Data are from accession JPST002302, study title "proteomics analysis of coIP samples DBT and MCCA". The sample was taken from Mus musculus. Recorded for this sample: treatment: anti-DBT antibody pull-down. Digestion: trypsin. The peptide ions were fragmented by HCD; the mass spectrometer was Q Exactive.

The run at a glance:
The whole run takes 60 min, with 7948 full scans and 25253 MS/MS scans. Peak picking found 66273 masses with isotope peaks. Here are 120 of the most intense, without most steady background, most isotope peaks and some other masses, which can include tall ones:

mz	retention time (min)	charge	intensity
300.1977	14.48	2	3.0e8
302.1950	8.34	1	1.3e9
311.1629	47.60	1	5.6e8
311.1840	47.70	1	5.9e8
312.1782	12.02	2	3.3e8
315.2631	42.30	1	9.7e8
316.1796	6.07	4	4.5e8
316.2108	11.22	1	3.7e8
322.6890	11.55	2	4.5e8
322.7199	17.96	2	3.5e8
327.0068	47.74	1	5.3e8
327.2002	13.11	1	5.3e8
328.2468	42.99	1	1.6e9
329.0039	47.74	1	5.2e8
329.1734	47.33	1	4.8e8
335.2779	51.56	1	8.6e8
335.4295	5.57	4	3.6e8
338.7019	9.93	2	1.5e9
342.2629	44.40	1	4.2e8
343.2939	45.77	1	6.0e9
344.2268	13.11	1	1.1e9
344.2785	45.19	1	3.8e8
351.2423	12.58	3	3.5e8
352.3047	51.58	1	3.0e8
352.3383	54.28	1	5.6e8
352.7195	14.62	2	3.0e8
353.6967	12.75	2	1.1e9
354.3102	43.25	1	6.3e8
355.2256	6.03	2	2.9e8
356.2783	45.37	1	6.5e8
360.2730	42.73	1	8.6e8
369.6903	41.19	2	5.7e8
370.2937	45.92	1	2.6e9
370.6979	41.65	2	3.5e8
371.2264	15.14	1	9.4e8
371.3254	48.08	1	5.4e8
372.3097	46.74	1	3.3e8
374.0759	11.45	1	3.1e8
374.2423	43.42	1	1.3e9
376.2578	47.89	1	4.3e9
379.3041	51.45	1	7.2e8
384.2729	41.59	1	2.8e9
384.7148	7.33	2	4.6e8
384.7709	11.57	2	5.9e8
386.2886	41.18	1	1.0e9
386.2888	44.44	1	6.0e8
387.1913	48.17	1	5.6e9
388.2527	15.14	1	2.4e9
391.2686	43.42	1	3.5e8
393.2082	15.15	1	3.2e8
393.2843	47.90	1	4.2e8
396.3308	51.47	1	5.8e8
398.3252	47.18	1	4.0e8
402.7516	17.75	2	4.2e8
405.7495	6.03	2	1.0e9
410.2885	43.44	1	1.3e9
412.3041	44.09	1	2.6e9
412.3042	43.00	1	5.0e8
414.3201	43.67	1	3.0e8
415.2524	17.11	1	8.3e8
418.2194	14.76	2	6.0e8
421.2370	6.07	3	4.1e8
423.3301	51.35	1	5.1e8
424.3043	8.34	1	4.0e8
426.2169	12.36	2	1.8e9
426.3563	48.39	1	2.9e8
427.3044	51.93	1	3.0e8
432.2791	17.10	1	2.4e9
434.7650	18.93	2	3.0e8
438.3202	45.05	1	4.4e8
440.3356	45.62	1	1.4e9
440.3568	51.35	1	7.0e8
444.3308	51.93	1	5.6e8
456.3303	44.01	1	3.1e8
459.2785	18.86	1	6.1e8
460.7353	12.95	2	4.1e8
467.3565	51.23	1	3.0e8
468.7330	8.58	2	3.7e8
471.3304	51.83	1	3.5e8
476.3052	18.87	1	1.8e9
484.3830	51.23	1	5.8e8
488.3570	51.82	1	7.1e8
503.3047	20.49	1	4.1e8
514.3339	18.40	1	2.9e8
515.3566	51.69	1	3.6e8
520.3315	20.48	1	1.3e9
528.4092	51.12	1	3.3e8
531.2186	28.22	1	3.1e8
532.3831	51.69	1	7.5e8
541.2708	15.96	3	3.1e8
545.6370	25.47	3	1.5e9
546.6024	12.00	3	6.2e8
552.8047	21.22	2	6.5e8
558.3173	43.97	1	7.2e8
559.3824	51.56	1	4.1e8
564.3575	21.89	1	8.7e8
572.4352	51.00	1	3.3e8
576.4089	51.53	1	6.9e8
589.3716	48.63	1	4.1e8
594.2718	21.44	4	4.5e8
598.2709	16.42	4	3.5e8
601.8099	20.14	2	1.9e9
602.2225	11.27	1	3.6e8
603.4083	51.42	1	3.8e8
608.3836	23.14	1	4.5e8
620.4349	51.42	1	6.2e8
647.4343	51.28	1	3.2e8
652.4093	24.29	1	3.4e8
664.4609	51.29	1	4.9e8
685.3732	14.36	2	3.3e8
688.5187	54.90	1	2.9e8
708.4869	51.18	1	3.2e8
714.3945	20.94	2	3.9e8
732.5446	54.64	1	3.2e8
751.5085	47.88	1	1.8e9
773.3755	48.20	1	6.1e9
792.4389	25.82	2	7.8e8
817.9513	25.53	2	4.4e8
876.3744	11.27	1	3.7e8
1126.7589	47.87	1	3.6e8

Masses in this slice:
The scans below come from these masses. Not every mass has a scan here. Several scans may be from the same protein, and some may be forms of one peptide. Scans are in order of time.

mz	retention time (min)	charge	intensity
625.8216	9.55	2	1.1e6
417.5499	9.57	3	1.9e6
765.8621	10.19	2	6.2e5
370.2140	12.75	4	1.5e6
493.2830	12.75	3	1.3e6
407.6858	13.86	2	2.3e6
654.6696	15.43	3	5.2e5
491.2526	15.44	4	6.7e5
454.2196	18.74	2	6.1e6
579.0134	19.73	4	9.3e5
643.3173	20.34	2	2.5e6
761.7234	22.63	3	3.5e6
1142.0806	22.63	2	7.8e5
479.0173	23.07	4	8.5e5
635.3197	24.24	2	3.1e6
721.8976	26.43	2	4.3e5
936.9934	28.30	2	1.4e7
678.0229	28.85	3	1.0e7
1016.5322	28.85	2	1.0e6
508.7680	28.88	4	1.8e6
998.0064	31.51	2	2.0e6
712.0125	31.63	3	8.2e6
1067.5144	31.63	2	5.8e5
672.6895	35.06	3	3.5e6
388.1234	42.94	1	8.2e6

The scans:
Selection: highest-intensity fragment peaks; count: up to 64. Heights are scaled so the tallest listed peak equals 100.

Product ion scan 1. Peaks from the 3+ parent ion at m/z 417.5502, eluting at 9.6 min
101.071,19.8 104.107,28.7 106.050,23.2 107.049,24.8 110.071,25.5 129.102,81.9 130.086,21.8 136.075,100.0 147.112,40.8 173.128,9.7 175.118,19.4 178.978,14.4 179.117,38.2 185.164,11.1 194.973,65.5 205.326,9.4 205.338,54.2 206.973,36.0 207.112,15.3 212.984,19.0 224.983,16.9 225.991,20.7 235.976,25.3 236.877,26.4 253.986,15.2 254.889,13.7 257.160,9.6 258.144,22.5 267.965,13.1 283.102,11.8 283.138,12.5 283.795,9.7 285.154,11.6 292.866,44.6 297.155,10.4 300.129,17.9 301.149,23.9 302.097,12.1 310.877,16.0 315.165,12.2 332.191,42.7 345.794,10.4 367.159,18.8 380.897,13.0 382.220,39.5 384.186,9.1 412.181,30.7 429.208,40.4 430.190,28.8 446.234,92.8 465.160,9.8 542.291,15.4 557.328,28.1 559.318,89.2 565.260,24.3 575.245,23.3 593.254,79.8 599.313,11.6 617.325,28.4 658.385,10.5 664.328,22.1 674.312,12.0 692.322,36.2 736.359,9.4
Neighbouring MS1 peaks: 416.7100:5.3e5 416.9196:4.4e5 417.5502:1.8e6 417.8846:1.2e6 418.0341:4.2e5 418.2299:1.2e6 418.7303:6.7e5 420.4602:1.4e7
Sequence: KGDEYVINGQK [firm]
Source protein: Medium-chain specific acyl-CoA dehydrogenase, mitochondrial (Acadm, P45952)
Fragment annotation:
* 147.112 = y1 +K
* 332.191 = y3 +GQ
* 446.234 = y4 +N
* 559.318 = y5 +I
* 658.385 = y6 +V
* 301.149 = b3 +KGD
* 430.190 = b4 +E
* 593.254 = b5 +Y
* 692.322 = b6 +V
* 129.102 = y1-H2O
* 130.086 = y1-NH3
* 257.160 = y2-H2O
* 258.144 = y2-NH3
* 315.165 = y3-NH3
* 429.208 = y4-NH3
* 542.291 = y5-NH3
* 283.138 = b3-H2O
* 412.181 = b4-H2O
* 575.245 = b5-H2O
* 674.312 = b6-H2O
* 565.260 = a5
* 664.328 = a6
* 285.154 = int(ING)
* 300.129 = int(NGQ)
* 302.097 = int(GDE)
* 465.160 = int(GDEY)
* 101.071 = imm. Q
* 136.075 = imm. Y

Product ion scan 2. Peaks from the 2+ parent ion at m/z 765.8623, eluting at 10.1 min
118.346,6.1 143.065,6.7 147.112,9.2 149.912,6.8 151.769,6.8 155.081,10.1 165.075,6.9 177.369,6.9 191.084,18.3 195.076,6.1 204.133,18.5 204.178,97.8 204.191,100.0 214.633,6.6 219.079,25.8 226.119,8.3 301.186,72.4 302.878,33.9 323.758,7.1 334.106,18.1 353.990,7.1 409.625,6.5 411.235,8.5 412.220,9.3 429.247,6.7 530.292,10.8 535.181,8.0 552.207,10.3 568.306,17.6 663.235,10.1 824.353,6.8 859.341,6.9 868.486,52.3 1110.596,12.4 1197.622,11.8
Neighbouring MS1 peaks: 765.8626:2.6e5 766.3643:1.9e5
Sequence: M(+15.99)ADSGGQPQLTQPGK [firm]
Source protein: Protein NDRG2 (Ndrg2, Q9QYG0)
Fragment annotation:
* 147.112 = y1 +K
* 204.133 = y2 +G
* 301.186 = y3 +P
* 429.247 = y4 +Q
* 530.292 = y5 +T
* 868.486 = y8 +PQL
* 1110.596 = y11 +GGQ
* 1197.622 = y12 +S
* 219.079 = b2 +M(+15.99)A
* 334.106 = b3 +D
* 535.181 = b6 +SGG
* 663.235 = b7 +Q
* 411.235 = y4-H2O
* 412.220 = y4-NH3
* 155.081 = b2-CH4SO
* 824.353 = b9-CH4SO
* 191.084 = a2
* 226.119 = int(QP)
* 568.306 = int(PQLTQ)

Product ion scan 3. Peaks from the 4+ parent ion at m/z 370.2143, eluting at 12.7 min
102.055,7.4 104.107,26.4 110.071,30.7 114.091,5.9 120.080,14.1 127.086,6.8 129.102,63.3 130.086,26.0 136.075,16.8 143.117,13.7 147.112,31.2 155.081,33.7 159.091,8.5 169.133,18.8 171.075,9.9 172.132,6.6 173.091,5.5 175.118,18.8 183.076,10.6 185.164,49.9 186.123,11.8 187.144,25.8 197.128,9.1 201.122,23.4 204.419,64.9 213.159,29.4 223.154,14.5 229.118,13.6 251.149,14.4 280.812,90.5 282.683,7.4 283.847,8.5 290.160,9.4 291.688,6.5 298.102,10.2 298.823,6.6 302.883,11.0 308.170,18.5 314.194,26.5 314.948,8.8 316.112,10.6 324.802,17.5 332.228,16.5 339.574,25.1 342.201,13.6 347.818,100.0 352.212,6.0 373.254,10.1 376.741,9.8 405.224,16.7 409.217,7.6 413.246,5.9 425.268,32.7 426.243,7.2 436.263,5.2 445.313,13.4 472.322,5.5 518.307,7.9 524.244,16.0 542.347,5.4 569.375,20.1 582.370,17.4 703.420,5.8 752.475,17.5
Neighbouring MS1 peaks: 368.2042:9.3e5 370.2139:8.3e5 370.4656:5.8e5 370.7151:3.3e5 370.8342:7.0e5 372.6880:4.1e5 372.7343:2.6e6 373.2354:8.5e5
Sequence: IVEADTPGIHIGKK [firm]
Source protein: Medium-chain specific acyl-CoA dehydrogenase, mitochondrial (Acadm, P45952)
Fragment annotation:
* 147.112 = y1 +K
* 332.228 = y3 +GK
* 445.313 = y4 +I
* 582.370 = y5 +H
* 291.688 = y5²⁺
* 752.475 = y7 +GI
* 376.741 = y7²⁺
* 425.268 = y8²⁺ +P
* 283.847 = y8³⁺
* 213.159 = b2 +IV
* 342.201 = b3 +E
* 129.102 = y1-H2O
* 130.086 = y1-NH3
* 185.164 = a2
* 298.102 = int(EAD-H2O)
* 308.170 = int(GIH)
* 316.112 = int(EAD)
* 405.224 = int(PGIH)
* 436.263 = int(HIGK)
* 518.307 = int(PGIHI)
* 102.055 = imm. E
* 110.071 = imm. H

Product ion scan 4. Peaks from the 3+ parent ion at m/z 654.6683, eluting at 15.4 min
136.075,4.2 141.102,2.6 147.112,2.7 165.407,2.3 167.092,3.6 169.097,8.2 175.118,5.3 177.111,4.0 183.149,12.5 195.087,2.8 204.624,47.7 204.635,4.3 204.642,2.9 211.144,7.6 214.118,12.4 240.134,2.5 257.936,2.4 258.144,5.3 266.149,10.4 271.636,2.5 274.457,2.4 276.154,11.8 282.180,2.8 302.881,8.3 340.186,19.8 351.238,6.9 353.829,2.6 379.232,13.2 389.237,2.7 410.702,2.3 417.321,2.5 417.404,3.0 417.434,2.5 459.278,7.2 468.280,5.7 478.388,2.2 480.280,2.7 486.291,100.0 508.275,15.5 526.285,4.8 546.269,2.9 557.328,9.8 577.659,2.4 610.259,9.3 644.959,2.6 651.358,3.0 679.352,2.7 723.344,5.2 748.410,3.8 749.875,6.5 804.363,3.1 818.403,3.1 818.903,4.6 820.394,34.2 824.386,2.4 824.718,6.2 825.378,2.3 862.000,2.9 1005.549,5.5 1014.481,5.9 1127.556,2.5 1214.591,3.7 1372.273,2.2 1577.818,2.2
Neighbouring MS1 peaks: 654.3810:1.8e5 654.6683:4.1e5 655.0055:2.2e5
Sequence: VNIHGGAVSLGHPIGM(+31.99)SGAR [good]
Source protein: Acetyl-CoA acetyltransferase, mitochondrial (Acat1, Q8QZT1)
Fragment annotation:
* 175.118 = y1 +R
* 610.259 = y6
* 723.344 = y7 +I
* 820.394 = y8 +P
* 410.702 = y8²⁺
* 1014.481 = y10 +GH
* 1127.556 = y11 +L
* 1214.591 = y12 +S
* 749.875 = y16²⁺
* 818.403 = y17²⁺ +H
* 214.118 = b2 +VN
* 748.410 = b8
* 1005.549 = b11 +SLG
* 240.134 = int(AVS-H2O)
* 258.144 = int(AVS)
* 818.903 = y17²⁺ M+1

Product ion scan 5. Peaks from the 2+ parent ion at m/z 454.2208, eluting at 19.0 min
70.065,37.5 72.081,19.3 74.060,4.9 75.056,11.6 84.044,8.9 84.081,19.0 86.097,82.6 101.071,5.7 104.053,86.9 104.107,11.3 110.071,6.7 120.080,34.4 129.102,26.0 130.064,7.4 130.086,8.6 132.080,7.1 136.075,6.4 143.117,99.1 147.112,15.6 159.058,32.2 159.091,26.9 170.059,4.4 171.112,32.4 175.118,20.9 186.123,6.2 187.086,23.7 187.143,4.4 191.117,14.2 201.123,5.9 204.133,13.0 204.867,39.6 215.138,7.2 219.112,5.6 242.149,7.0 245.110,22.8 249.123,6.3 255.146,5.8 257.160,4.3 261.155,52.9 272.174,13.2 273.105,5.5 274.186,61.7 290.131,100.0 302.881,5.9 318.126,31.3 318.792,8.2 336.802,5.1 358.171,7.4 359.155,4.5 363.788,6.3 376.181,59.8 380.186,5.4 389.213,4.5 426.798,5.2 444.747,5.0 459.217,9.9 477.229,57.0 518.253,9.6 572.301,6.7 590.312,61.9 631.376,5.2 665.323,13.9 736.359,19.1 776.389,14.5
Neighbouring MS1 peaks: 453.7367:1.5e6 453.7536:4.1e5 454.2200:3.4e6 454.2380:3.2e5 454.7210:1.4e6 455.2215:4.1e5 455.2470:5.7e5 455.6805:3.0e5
Sequence: MWITN(+0.98)GGK [firm]
Source protein: Medium-chain specific acyl-CoA dehydrogenase, mitochondrial (Acadm, P45952)
Fragment annotation:
* 147.112 = y1 +K
* 204.133 = y2 +G
* 261.155 = y3 +G
* 376.181 = y4 +N(+0.98)
* 477.229 = y5 +T
* 590.312 = y6 +I
* 776.389 = y7 +W
* 318.126 = b2 +MW
* 129.102 = y1-H2O
* 130.086 = y1-NH3
* 186.123 = y2-H2O
* 358.171 = y4-H2O
* 359.155 = y4-NH3
* 459.217 = y5-H2O
* 572.301 = y6-H2O
* 380.186 = y7-NH3²⁺
* 290.131 = a2
* 187.143 = int(IT-CO)
* 215.138 = int(IT)
* 74.060 = imm. T
* 84.081 = imm. K-NH3
* 86.097 = imm. L/I
* 104.053 = imm. M
* 159.091 = imm. W

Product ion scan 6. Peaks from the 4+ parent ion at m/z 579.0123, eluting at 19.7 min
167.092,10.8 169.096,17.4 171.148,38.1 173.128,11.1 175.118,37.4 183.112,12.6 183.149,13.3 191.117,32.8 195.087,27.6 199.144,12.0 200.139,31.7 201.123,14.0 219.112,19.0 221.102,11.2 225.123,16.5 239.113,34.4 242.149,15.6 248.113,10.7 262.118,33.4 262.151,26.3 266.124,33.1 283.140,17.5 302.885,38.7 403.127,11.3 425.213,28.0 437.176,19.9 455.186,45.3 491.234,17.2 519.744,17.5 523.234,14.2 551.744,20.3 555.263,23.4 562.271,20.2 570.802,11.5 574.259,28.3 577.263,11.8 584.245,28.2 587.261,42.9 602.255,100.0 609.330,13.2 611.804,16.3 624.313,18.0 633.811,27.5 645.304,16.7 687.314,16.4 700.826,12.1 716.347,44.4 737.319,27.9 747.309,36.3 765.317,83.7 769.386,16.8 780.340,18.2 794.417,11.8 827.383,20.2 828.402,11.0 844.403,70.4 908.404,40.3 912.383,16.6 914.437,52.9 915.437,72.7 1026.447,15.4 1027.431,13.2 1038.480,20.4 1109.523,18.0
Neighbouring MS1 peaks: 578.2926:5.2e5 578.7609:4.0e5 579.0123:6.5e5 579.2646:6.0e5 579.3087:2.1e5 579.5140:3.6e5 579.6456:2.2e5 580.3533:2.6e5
Sequence: HTTDFYFNIAGHQAM(+15.99)HYSR selected as M+1 [firm]
Source protein: Laforin (Epm2a, Q9WUA5)
Fragment annotation:
* 175.118 = y1 +R
* 262.151 = y2 +S
* 425.213 = y3 +Y
* 562.271 = y4 +H
* 780.340 = y6 +AM(+15.99)
* 908.404 = y7 +Q
* 523.234 = y8²⁺ +H
* 551.744 = y9²⁺ +G
* 587.261 = y10²⁺ +A
* 700.826 = y12²⁺ +NI
* 239.113 = b2 +HT
* 455.186 = b4 +TD
* 602.255 = b5 +F
* 765.317 = b6 +Y
* 912.383 = b7 +F
* 645.304 = y5-CH4SO
* 716.347 = y6-CH4SO
* 844.403 = y7-CH4SO
* 491.234 = y8-CH4SO²⁺
* 1038.480 = y9-CH4SO
* 519.744 = y9-CH4SO²⁺
* 1109.523 = y10-CH4SO
* 555.263 = y10-CH4SO²⁺
* 221.102 = b2-H2O
* 437.176 = b4-H2O
* 584.245 = b5-H2O
* 747.309 = b6-H2O
* 737.319 = a6
* 574.259 = prec-H2O⁴⁺
* 167.092 = int(GH-CO)
* 195.087 = int(GH)
* 242.149 = int(IAG)
* 262.118 = int(FN)
* 266.124 = int(HQ)

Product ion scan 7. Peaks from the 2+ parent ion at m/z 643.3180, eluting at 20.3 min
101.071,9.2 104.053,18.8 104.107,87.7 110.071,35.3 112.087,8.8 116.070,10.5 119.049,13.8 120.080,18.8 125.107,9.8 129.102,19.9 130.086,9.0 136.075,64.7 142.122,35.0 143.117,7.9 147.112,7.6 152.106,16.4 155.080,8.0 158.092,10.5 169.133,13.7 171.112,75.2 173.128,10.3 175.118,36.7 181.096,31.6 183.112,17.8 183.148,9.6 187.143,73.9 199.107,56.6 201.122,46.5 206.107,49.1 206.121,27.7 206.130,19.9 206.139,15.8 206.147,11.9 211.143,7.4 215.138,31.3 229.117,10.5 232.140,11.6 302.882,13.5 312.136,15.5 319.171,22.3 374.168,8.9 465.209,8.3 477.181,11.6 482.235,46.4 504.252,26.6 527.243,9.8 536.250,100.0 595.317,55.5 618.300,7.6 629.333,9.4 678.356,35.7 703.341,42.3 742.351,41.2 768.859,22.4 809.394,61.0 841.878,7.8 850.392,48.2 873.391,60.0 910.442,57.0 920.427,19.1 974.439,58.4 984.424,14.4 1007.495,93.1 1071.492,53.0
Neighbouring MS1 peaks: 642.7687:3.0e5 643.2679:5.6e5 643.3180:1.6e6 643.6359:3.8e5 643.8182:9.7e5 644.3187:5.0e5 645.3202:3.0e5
Sequence: LTPTMM(+15.99)LYSGR [firm]
Source protein: Branched-chain alpha-ketoacid dehydrogenase kinase (Bckdk, O55028)
Fragment annotation:
* 175.118 = y1 +R
* 232.140 = y2 +G
* 319.171 = y3 +S
* 482.235 = y4 +Y
* 595.317 = y5 +L
* 742.351 = y6 +M(+15.99)
* 873.391 = y7 +M
* 974.439 = y8 +T
* 1071.492 = y9 +P
* 536.250 = y9²⁺
* 215.138 = b2 +LT
* 158.092 = y1-NH3
* 465.209 = y4-NH3
* 678.356 = y6-CH4SO
* 809.394 = y7-CH4SO
* 910.442 = y8-CH4SO
* 1007.495 = y9-CH4SO
* 504.252 = y9-CH4SO²⁺
* 527.243 = y9-H2O²⁺
* 187.143 = a2
* 477.181 = int(PTMM(+15.99))
* 104.053 = imm. M
* 112.087 = imm. R-NH3
* 136.075 = imm. Y

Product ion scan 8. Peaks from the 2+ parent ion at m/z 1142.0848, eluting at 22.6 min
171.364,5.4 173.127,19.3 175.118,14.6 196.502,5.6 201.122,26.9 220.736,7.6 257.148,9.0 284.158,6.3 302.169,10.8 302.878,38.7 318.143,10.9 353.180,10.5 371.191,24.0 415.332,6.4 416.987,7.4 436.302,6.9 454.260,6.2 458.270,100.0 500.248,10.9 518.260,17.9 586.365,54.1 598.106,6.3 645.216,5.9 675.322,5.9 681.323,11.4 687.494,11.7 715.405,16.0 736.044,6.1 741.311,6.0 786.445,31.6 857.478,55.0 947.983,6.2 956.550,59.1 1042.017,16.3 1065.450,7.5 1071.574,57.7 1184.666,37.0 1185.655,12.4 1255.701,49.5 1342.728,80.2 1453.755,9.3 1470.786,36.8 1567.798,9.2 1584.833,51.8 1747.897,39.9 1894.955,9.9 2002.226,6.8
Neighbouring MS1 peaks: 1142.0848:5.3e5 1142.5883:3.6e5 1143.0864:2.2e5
Sequence: TVTSFYNQSAIDVAAEKPSVR [firm]
Source protein: Branched-chain alpha-ketoacid dehydrogenase kinase (Bckdk, O55028)
Fragment annotation:
* 175.118 = y1 +R
* 458.270 = y4 +PSV
* 586.365 = y5 +K
* 715.405 = y6 +E
* 786.445 = y7 +A
* 857.478 = y8 +A
* 956.550 = y9 +V
* 1071.574 = y10 +D
* 1184.666 = y11 +I
* 1255.701 = y12 +A
* 1342.728 = y13 +S
* 1470.786 = y14 +Q
* 1584.833 = y15 +N
* 1747.897 = y16 +Y
* 1894.955 = y17 +F
* 947.983 = y17²⁺
* 1042.017 = y19²⁺ +TS
* 201.122 = b2 +TV
* 302.169 = b3 +T
* 1453.755 = y14-NH3
* 1567.798 = y15-NH3
* 284.158 = b3-H2O
* 371.191 = b4-H2O
* 518.260 = b5-H2O
* 681.323 = b6-H2O
* 173.127 = a2

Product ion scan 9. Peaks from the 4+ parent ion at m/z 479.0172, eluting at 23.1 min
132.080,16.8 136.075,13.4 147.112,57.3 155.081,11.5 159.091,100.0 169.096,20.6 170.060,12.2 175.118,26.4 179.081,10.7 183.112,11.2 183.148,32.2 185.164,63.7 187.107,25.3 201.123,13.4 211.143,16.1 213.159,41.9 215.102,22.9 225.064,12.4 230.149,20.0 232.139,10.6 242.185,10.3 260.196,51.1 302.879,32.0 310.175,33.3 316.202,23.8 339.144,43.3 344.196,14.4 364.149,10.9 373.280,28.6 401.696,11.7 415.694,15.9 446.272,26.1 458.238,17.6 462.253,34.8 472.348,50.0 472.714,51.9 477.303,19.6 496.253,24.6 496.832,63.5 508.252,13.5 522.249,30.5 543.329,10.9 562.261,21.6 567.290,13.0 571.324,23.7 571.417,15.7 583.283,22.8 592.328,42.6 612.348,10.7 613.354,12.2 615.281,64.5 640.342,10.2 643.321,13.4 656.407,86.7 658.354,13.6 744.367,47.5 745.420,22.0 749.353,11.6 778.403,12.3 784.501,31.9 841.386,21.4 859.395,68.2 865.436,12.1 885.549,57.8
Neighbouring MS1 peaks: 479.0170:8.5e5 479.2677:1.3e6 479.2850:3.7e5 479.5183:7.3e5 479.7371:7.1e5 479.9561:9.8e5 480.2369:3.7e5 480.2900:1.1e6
Sequence: KGTM(+15.99)TTGHNVADLVVILK [firm]
Source protein: Interleukin enhancer-binding factor 2 (Ilf2, Q9CXY6)
Fragment annotation:
* 147.112 = y1 +K
* 260.196 = y2 +L
* 373.280 = y3 +I
* 472.348 = y4 +V
* 571.417 = y5 +V
* 415.694 = b8²⁺
* 472.714 = b9²⁺ +N
* 522.249 = b10²⁺ +V
* 615.281 = b12²⁺ +AD
* 242.185 = y2-H2O
* 169.096 = b2-NH3
Another precursor seems to contribute: LVPGWTKPITIGR [z=3] - y1 175.118, b2 213.159, y2 232.139, y4 446.272, y6 656.407, y7 784.501, y8 885.549

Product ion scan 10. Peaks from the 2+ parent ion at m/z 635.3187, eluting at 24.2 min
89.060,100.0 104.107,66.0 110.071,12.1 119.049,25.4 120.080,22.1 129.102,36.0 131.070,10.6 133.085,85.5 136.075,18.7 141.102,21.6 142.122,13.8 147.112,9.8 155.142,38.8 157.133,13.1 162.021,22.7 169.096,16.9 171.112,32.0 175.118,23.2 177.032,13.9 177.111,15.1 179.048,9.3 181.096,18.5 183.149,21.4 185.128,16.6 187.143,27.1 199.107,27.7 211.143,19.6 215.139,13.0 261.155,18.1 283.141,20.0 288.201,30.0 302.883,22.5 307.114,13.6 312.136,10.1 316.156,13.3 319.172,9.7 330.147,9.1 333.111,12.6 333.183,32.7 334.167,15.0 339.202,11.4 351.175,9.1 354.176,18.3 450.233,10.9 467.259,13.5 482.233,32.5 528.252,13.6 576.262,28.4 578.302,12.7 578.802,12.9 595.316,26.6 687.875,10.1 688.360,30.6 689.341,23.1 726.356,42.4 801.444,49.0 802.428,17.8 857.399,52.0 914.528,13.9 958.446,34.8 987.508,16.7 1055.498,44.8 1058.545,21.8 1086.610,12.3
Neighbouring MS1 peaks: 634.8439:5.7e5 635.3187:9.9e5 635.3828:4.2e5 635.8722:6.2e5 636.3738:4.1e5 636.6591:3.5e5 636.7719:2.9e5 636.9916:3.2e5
Against scan 7, this peptide measures about 16.00 Da lighter. Recurring here: that scan's b2, y1, y3, y4 and y5. Moved by the same mass, divided by the ion's charge: scan 7's y6 to 726.356, y7 to 857.399, y8 to 958.446, y9 to 1055.498, y9²⁺ to 528.252.
Sequence: LTPTMMLYSGR [firm]
Source protein: Branched-chain alpha-ketoacid dehydrogenase kinase (Bckdk, O55028)
Fragment annotation:
* 175.118 = y1 +R
* 319.172 = y3 +SG
* 482.233 = y4 +Y
* 595.316 = y5 +L
* 726.356 = y6 +M
* 857.399 = y7 +M
* 958.446 = y8 +T
* 1055.498 = y9 +P
* 528.252 = y9²⁺
* 215.139 = b2 +LT
* 187.143 = a2
* 312.136 = int(PTM-H2O)
* 330.147 = int(PTM)
* 136.075 = imm. Y
Another precursor seems to contribute: LPANALLGEENK [z=2] - y1 147.112, b2 211.143, y2 261.155, b5 467.259, y5 576.262, y6 689.341, y7 802.428, y9 987.508, y10 1058.545

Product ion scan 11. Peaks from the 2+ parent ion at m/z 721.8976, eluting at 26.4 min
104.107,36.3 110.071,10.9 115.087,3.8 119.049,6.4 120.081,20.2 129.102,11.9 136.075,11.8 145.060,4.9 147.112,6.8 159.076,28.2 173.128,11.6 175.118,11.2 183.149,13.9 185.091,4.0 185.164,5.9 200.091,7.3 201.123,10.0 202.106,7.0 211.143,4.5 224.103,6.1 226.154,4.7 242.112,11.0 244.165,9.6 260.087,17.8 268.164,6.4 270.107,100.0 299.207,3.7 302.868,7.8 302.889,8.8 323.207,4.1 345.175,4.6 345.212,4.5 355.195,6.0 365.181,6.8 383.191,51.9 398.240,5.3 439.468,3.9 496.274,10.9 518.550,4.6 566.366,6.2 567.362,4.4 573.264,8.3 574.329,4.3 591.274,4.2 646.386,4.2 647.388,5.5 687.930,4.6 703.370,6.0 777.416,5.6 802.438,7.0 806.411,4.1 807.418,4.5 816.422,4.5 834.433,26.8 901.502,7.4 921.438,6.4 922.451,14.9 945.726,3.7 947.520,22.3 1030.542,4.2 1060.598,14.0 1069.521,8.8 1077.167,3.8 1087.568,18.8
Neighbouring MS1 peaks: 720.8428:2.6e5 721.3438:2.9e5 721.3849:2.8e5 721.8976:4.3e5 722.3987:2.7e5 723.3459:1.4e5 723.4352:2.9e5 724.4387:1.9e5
Sequence: (+26.02)-DQLLLGPTYATPK [good]
Source protein: Trifunctional enzyme subunit beta, mitochondrial (Hadhb, Q99JY0)
Fragment annotation:
* 147.112 = y1 +K
* 244.165 = y2 +P
* 345.212 = y3 +T
* 777.416 = y7
* 834.433 = y8 +G
* 947.520 = y9 +L
* 1060.598 = y10 +L
* 270.107 = b2 +(+26.02)-DQ
* 383.191 = b3 +L
* 496.274 = b4 +L
* 129.102 = y1-H2O
* 226.154 = y2-H2O
* 398.240 = y4-H2O
* 816.422 = y8-H2O
* 365.181 = b3-H2O
* 242.112 = a2
* 355.195 = a3
* 268.164 = int(LGP)
* 136.075 = imm. Y

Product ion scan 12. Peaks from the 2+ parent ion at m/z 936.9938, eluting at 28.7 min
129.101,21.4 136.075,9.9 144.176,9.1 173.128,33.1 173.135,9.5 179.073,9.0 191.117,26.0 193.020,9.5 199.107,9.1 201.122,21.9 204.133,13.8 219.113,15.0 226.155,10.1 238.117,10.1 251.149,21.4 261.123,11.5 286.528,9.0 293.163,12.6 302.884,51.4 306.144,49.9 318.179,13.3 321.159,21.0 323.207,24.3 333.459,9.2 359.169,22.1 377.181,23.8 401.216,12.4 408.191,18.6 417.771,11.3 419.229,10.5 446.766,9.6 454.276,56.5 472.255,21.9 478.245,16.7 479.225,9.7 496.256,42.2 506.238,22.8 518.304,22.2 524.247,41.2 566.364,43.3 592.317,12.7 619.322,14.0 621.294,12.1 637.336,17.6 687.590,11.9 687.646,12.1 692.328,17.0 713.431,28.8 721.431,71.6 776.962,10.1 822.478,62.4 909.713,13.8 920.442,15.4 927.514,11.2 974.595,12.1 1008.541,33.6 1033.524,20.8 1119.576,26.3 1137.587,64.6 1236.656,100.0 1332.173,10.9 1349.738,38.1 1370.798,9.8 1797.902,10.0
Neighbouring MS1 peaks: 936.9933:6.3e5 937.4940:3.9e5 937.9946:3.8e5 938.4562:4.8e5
Sequence: AFTGFIVEADTPGIHIGK [firm]
Source protein: Medium-chain specific acyl-CoA dehydrogenase, mitochondrial (Acadm, P45952)
Fragment annotation:
* 204.133 = y2 +GK
* 454.276 = y4 +HI
* 721.431 = y7 +PGI
* 822.478 = y8 +T
* 1008.541 = y10 +AD
* 1137.587 = y11 +E
* 1236.656 = y12 +V
* 1349.738 = y13 +I
* 219.113 = b2 +AF
* 377.181 = b4 +TG
* 524.247 = b5 +F
* 637.336 = b6 +I
* 129.101 = y1-H2O
* 496.256 = y10-NH3²⁺
* 1119.576 = y11-H2O
* 359.169 = b4-H2O
* 506.238 = b5-H2O
* 619.322 = b6-H2O
* 191.117 = a2
* 199.107 = int(TP)
* 251.149 = int(IH)
* 306.144 = int(FTG)
* 318.179 = int(GFI)
* 419.229 = int(TGFI)
* 518.304 = int(PGIHI)

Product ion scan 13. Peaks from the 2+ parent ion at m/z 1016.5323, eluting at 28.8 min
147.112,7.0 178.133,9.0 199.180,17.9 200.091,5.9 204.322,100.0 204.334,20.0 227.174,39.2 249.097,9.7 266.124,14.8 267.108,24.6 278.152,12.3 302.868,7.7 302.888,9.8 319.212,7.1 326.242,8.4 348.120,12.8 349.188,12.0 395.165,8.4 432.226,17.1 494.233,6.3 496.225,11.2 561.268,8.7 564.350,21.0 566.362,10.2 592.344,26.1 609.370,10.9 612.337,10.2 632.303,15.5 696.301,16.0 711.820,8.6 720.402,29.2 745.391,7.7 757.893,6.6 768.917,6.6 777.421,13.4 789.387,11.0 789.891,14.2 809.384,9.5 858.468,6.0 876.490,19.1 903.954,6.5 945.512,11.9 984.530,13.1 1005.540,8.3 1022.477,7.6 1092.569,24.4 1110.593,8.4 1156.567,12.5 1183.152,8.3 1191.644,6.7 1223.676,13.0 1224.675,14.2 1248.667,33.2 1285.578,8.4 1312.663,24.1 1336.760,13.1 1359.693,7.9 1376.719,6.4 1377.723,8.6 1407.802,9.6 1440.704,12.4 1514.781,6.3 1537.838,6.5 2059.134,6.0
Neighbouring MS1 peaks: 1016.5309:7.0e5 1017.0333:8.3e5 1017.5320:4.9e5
Sequence: LLVEHQGVSFLLAEM(+15.99)AMK [firm]
Source protein: Medium-chain specific acyl-CoA dehydrogenase, mitochondrial (Acadm, P45952)
Fragment annotation:
* 147.112 = y1 +K
* 278.152 = y2 +M
* 349.188 = y3 +A
* 496.225 = y4 +M(+15.99)
* 696.301 = y6 +AE
* 809.384 = y7 +L
* 1156.567 = y10 +SFL
* 1312.663 = y12 +GV
* 1440.704 = y13 +Q
* 789.387 = y14²⁺ +H
* 227.174 = b2 +LL
* 326.242 = b3 +V
* 592.344 = b5 +EH
* 720.402 = b6 +Q
* 777.421 = b7 +G
* 876.490 = b8 +V
* 1110.593 = b10 +SF
* 1223.676 = b11 +L
* 612.337 = b11²⁺
* 1336.760 = b12 +L
* 1407.802 = b13 +A
* 768.917 = b14²⁺ +E
* 432.226 = y4-CH4SO
* 561.268 = y5-CH4SO
* 632.303 = y6-CH4SO
* 745.391 = y7-CH4SO
* 1005.540 = y9-CH4SO
* 1191.644 = y11-CH4SO
* 1248.667 = y12-CH4SO
* 1376.719 = y13-CH4SO
* 858.468 = b8-H2O
* 945.512 = b9-H2O
* 1092.569 = b10-H2O
* 199.180 = a2
* 564.350 = a5
* 984.530 = prec-CH4SO²⁺
* 249.097 = int(EH-H2O)
* 266.124 = int(HQ)
* 267.108 = int(EH)
* 348.120 = int(AEM(+15.99))
* 395.165 = int(EHQ)
* 494.233 = int(VEHQ)
* 789.891 = y14²⁺ M+1
* 1224.675 = b11 M+1
* 1377.723 = y13-CH4SO M+1

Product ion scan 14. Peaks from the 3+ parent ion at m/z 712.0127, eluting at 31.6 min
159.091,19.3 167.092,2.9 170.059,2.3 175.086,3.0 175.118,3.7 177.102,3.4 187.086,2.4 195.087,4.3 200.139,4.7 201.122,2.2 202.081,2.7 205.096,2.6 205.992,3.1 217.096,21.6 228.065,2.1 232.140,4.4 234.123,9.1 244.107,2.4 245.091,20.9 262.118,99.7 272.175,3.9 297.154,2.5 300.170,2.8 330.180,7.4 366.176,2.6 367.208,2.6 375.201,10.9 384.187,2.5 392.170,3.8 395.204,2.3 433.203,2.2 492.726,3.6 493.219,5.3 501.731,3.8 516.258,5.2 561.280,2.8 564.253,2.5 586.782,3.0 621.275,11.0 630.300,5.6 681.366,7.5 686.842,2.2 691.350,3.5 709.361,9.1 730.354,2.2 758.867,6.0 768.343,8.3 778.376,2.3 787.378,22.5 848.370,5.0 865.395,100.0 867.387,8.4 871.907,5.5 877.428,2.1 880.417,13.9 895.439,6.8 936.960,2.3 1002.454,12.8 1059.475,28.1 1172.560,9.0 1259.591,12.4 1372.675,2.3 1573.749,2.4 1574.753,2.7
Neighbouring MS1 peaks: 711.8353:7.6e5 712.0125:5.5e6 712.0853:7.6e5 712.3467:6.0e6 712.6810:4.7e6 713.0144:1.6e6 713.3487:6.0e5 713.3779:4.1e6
Sequence: FNIWGGSLSLGHPFGATGC(+57.02)R [firm]
Source protein: Trifunctional enzyme subunit beta, mitochondrial (Hadhb, Q99JY0)
Fragment annotation:
* 175.118 = y1 +R
* 392.170 = y3 +GC(+57.02)
* 493.219 = y4 +T
* 564.253 = y5 +A
* 621.275 = y6 +G
* 768.343 = y7 +F
* 865.395 = y8 +P
* 433.203 = y8²⁺
* 1002.454 = y9 +H
* 501.731 = y9²⁺
* 1059.475 = y10 +G
* 1172.560 = y11 +L
* 586.782 = y11²⁺
* 1259.591 = y12 +S
* 630.300 = y12²⁺
* 1372.675 = y13 +L
* 686.842 = y13²⁺
* 730.354 = y14²⁺ +S
* 758.867 = y15²⁺ +G
* 1573.749 = y16 +G
* 787.378 = y16²⁺
* 880.417 = y17²⁺ +W
* 936.960 = y18²⁺ +I
* 262.118 = b2 +FN
* 375.201 = b3 +I
* 561.280 = b4 +W
* 848.370 = y8-NH3
* 492.726 = y9-H2O²⁺
* 778.376 = y16-H2O²⁺
* 871.907 = y17-NH3²⁺
* 244.107 = b2-H2O
* 245.091 = b2-NH3
* 234.123 = a2
* 167.092 = int(GH-CO)
* 177.102 = int(FG-CO)
* 195.087 = int(GH)
* 201.122 = int(SL)
* 202.081 = int(GGS)
* 205.096 = int(FG)
* 272.175 = int(IW-CO)
* 300.170 = int(IW)
* 395.204 = int(SLGH)
* 159.091 = imm. W
* 1574.753 = y16 M+1

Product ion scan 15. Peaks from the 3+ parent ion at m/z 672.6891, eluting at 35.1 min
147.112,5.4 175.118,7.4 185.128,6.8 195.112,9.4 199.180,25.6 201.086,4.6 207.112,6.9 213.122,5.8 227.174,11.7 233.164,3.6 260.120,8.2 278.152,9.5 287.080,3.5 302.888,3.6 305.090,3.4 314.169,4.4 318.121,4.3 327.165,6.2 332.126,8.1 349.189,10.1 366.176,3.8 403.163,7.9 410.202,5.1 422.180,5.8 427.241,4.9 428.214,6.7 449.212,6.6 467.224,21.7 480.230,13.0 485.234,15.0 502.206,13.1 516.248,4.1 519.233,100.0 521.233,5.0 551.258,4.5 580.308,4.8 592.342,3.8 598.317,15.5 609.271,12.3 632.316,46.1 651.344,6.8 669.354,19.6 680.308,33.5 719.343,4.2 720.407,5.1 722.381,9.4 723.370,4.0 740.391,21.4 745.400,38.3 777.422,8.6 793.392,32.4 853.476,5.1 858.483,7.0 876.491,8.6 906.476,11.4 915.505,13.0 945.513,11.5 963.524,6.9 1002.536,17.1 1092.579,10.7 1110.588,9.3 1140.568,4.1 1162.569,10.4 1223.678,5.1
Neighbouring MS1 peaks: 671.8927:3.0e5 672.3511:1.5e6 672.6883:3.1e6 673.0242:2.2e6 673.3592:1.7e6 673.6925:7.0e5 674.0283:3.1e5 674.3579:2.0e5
Against scan 13, this peptide measures about 16.00 Da lighter. Recurring here: that scan's b6, b7, b8, b10, b11, y1, y2 and y3. Moved by the same mass: that scan's y4 to 480.230, y6 to 680.308, y7 to 793.392, y10 to 1140.568.
Sequence: LLVEHQGVSFLLAEMAMK [firm]
Source protein: Medium-chain specific acyl-CoA dehydrogenase, mitochondrial (Acadm, P45952)
Fragment annotation:
* 147.112 = y1 +K
* 278.152 = y2 +M
* 349.189 = y3 +A
* 480.230 = y4 +M
* 609.271 = y5 +E
* 680.308 = y6 +A
* 793.392 = y7 +L
* 906.476 = y8 +L
* 1140.568 = y10 +SF
* 227.174 = b2 +LL
* 592.342 = b5 +VEH
* 720.407 = b6 +Q
* 777.422 = b7 +G
* 876.491 = b8 +V
* 963.524 = b9 +S
* 1110.588 = b10 +F
* 1223.678 = b11 +L
* 858.483 = b8-H2O
* 945.513 = b9-H2O
* 1092.579 = b10-H2O
* 199.180 = a2
* 314.169 = int(LAE)
* 332.126 = int(AEM)
* 366.176 = int(VEH)
* 403.163 = int(AEMA)

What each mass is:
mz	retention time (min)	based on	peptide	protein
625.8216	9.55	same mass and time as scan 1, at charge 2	KGDEYVINGQK	Acadm
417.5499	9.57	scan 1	KGDEYVINGQK	Acadm
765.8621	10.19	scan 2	M(+15.99)ADSGGQPQLTQPGK	Ndrg2
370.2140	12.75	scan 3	IVEADTPGIHIGKK	Acadm
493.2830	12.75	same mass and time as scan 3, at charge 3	IVEADTPGIHIGKK	Acadm
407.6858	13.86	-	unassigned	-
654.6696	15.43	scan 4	VNIHGGAVSLGHPIGM(+31.99)SGAR	Acat1
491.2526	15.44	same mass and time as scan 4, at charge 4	VNIHGGAVSLGHPIGM(+31.99)SGAR	Acat1
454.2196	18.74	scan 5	MWITN(+0.98)GGK	Acadm
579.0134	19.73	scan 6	HTTDFYFNIAGHQAM(+15.99)HYSR selected as M+1	Epm2a
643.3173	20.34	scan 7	LTPTMM(+15.99)LYSGR	Bckdk
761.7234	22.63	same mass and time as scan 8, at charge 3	TVTSFYNQSAIDVAAEKPSVR	Bckdk
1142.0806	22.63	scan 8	TVTSFYNQSAIDVAAEKPSVR	Bckdk
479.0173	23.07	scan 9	KGTM(+15.99)TTGHNVADLVVILK	Ilf2
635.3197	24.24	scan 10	LTPTMMLYSGR	Bckdk
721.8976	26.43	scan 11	(+26.02)-DQLLLGPTYATPK	Hadhb
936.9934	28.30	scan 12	AFTGFIVEADTPGIHIGK	Acadm
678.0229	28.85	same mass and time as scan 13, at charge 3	LLVEHQGVSFLLAEM(+15.99)AMK	Acadm
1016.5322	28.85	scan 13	LLVEHQGVSFLLAEM(+15.99)AMK	Acadm
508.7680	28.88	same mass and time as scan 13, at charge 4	LLVEHQGVSFLLAEM(+15.99)AMK	Acadm
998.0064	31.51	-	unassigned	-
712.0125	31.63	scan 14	FNIWGGSLSLGHPFGATGC(+57.02)R	Hadhb
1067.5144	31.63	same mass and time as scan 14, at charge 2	FNIWGGSLSLGHPFGATGC(+57.02)R	Hadhb
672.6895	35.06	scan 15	LLVEHQGVSFLLAEMAMK	Acadm
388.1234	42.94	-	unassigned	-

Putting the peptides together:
- Scans 1, 3, 5, 12, 13 and 15: 5 peptides of Medium-chain specific acyl-CoA dehydrogenase, mitochondrial (Acadm, P45952). These scans cover residues 179-197, 218-236 and 312-329 of its 421 residues.
- Scans 7, 8 and 10: 2 peptides of Branched-chain alpha-ketoacid dehydrogenase kinase (Bckdk, O55028). These scans cover residues 49-80 of its 412 residues.
- Scans 11 and 14: 2 peptides of Trifunctional enzyme subunit beta, mitochondrial (Hadhb, Q99JY0). These scans cover residues 350-362 and 418-437 of its 475 residues.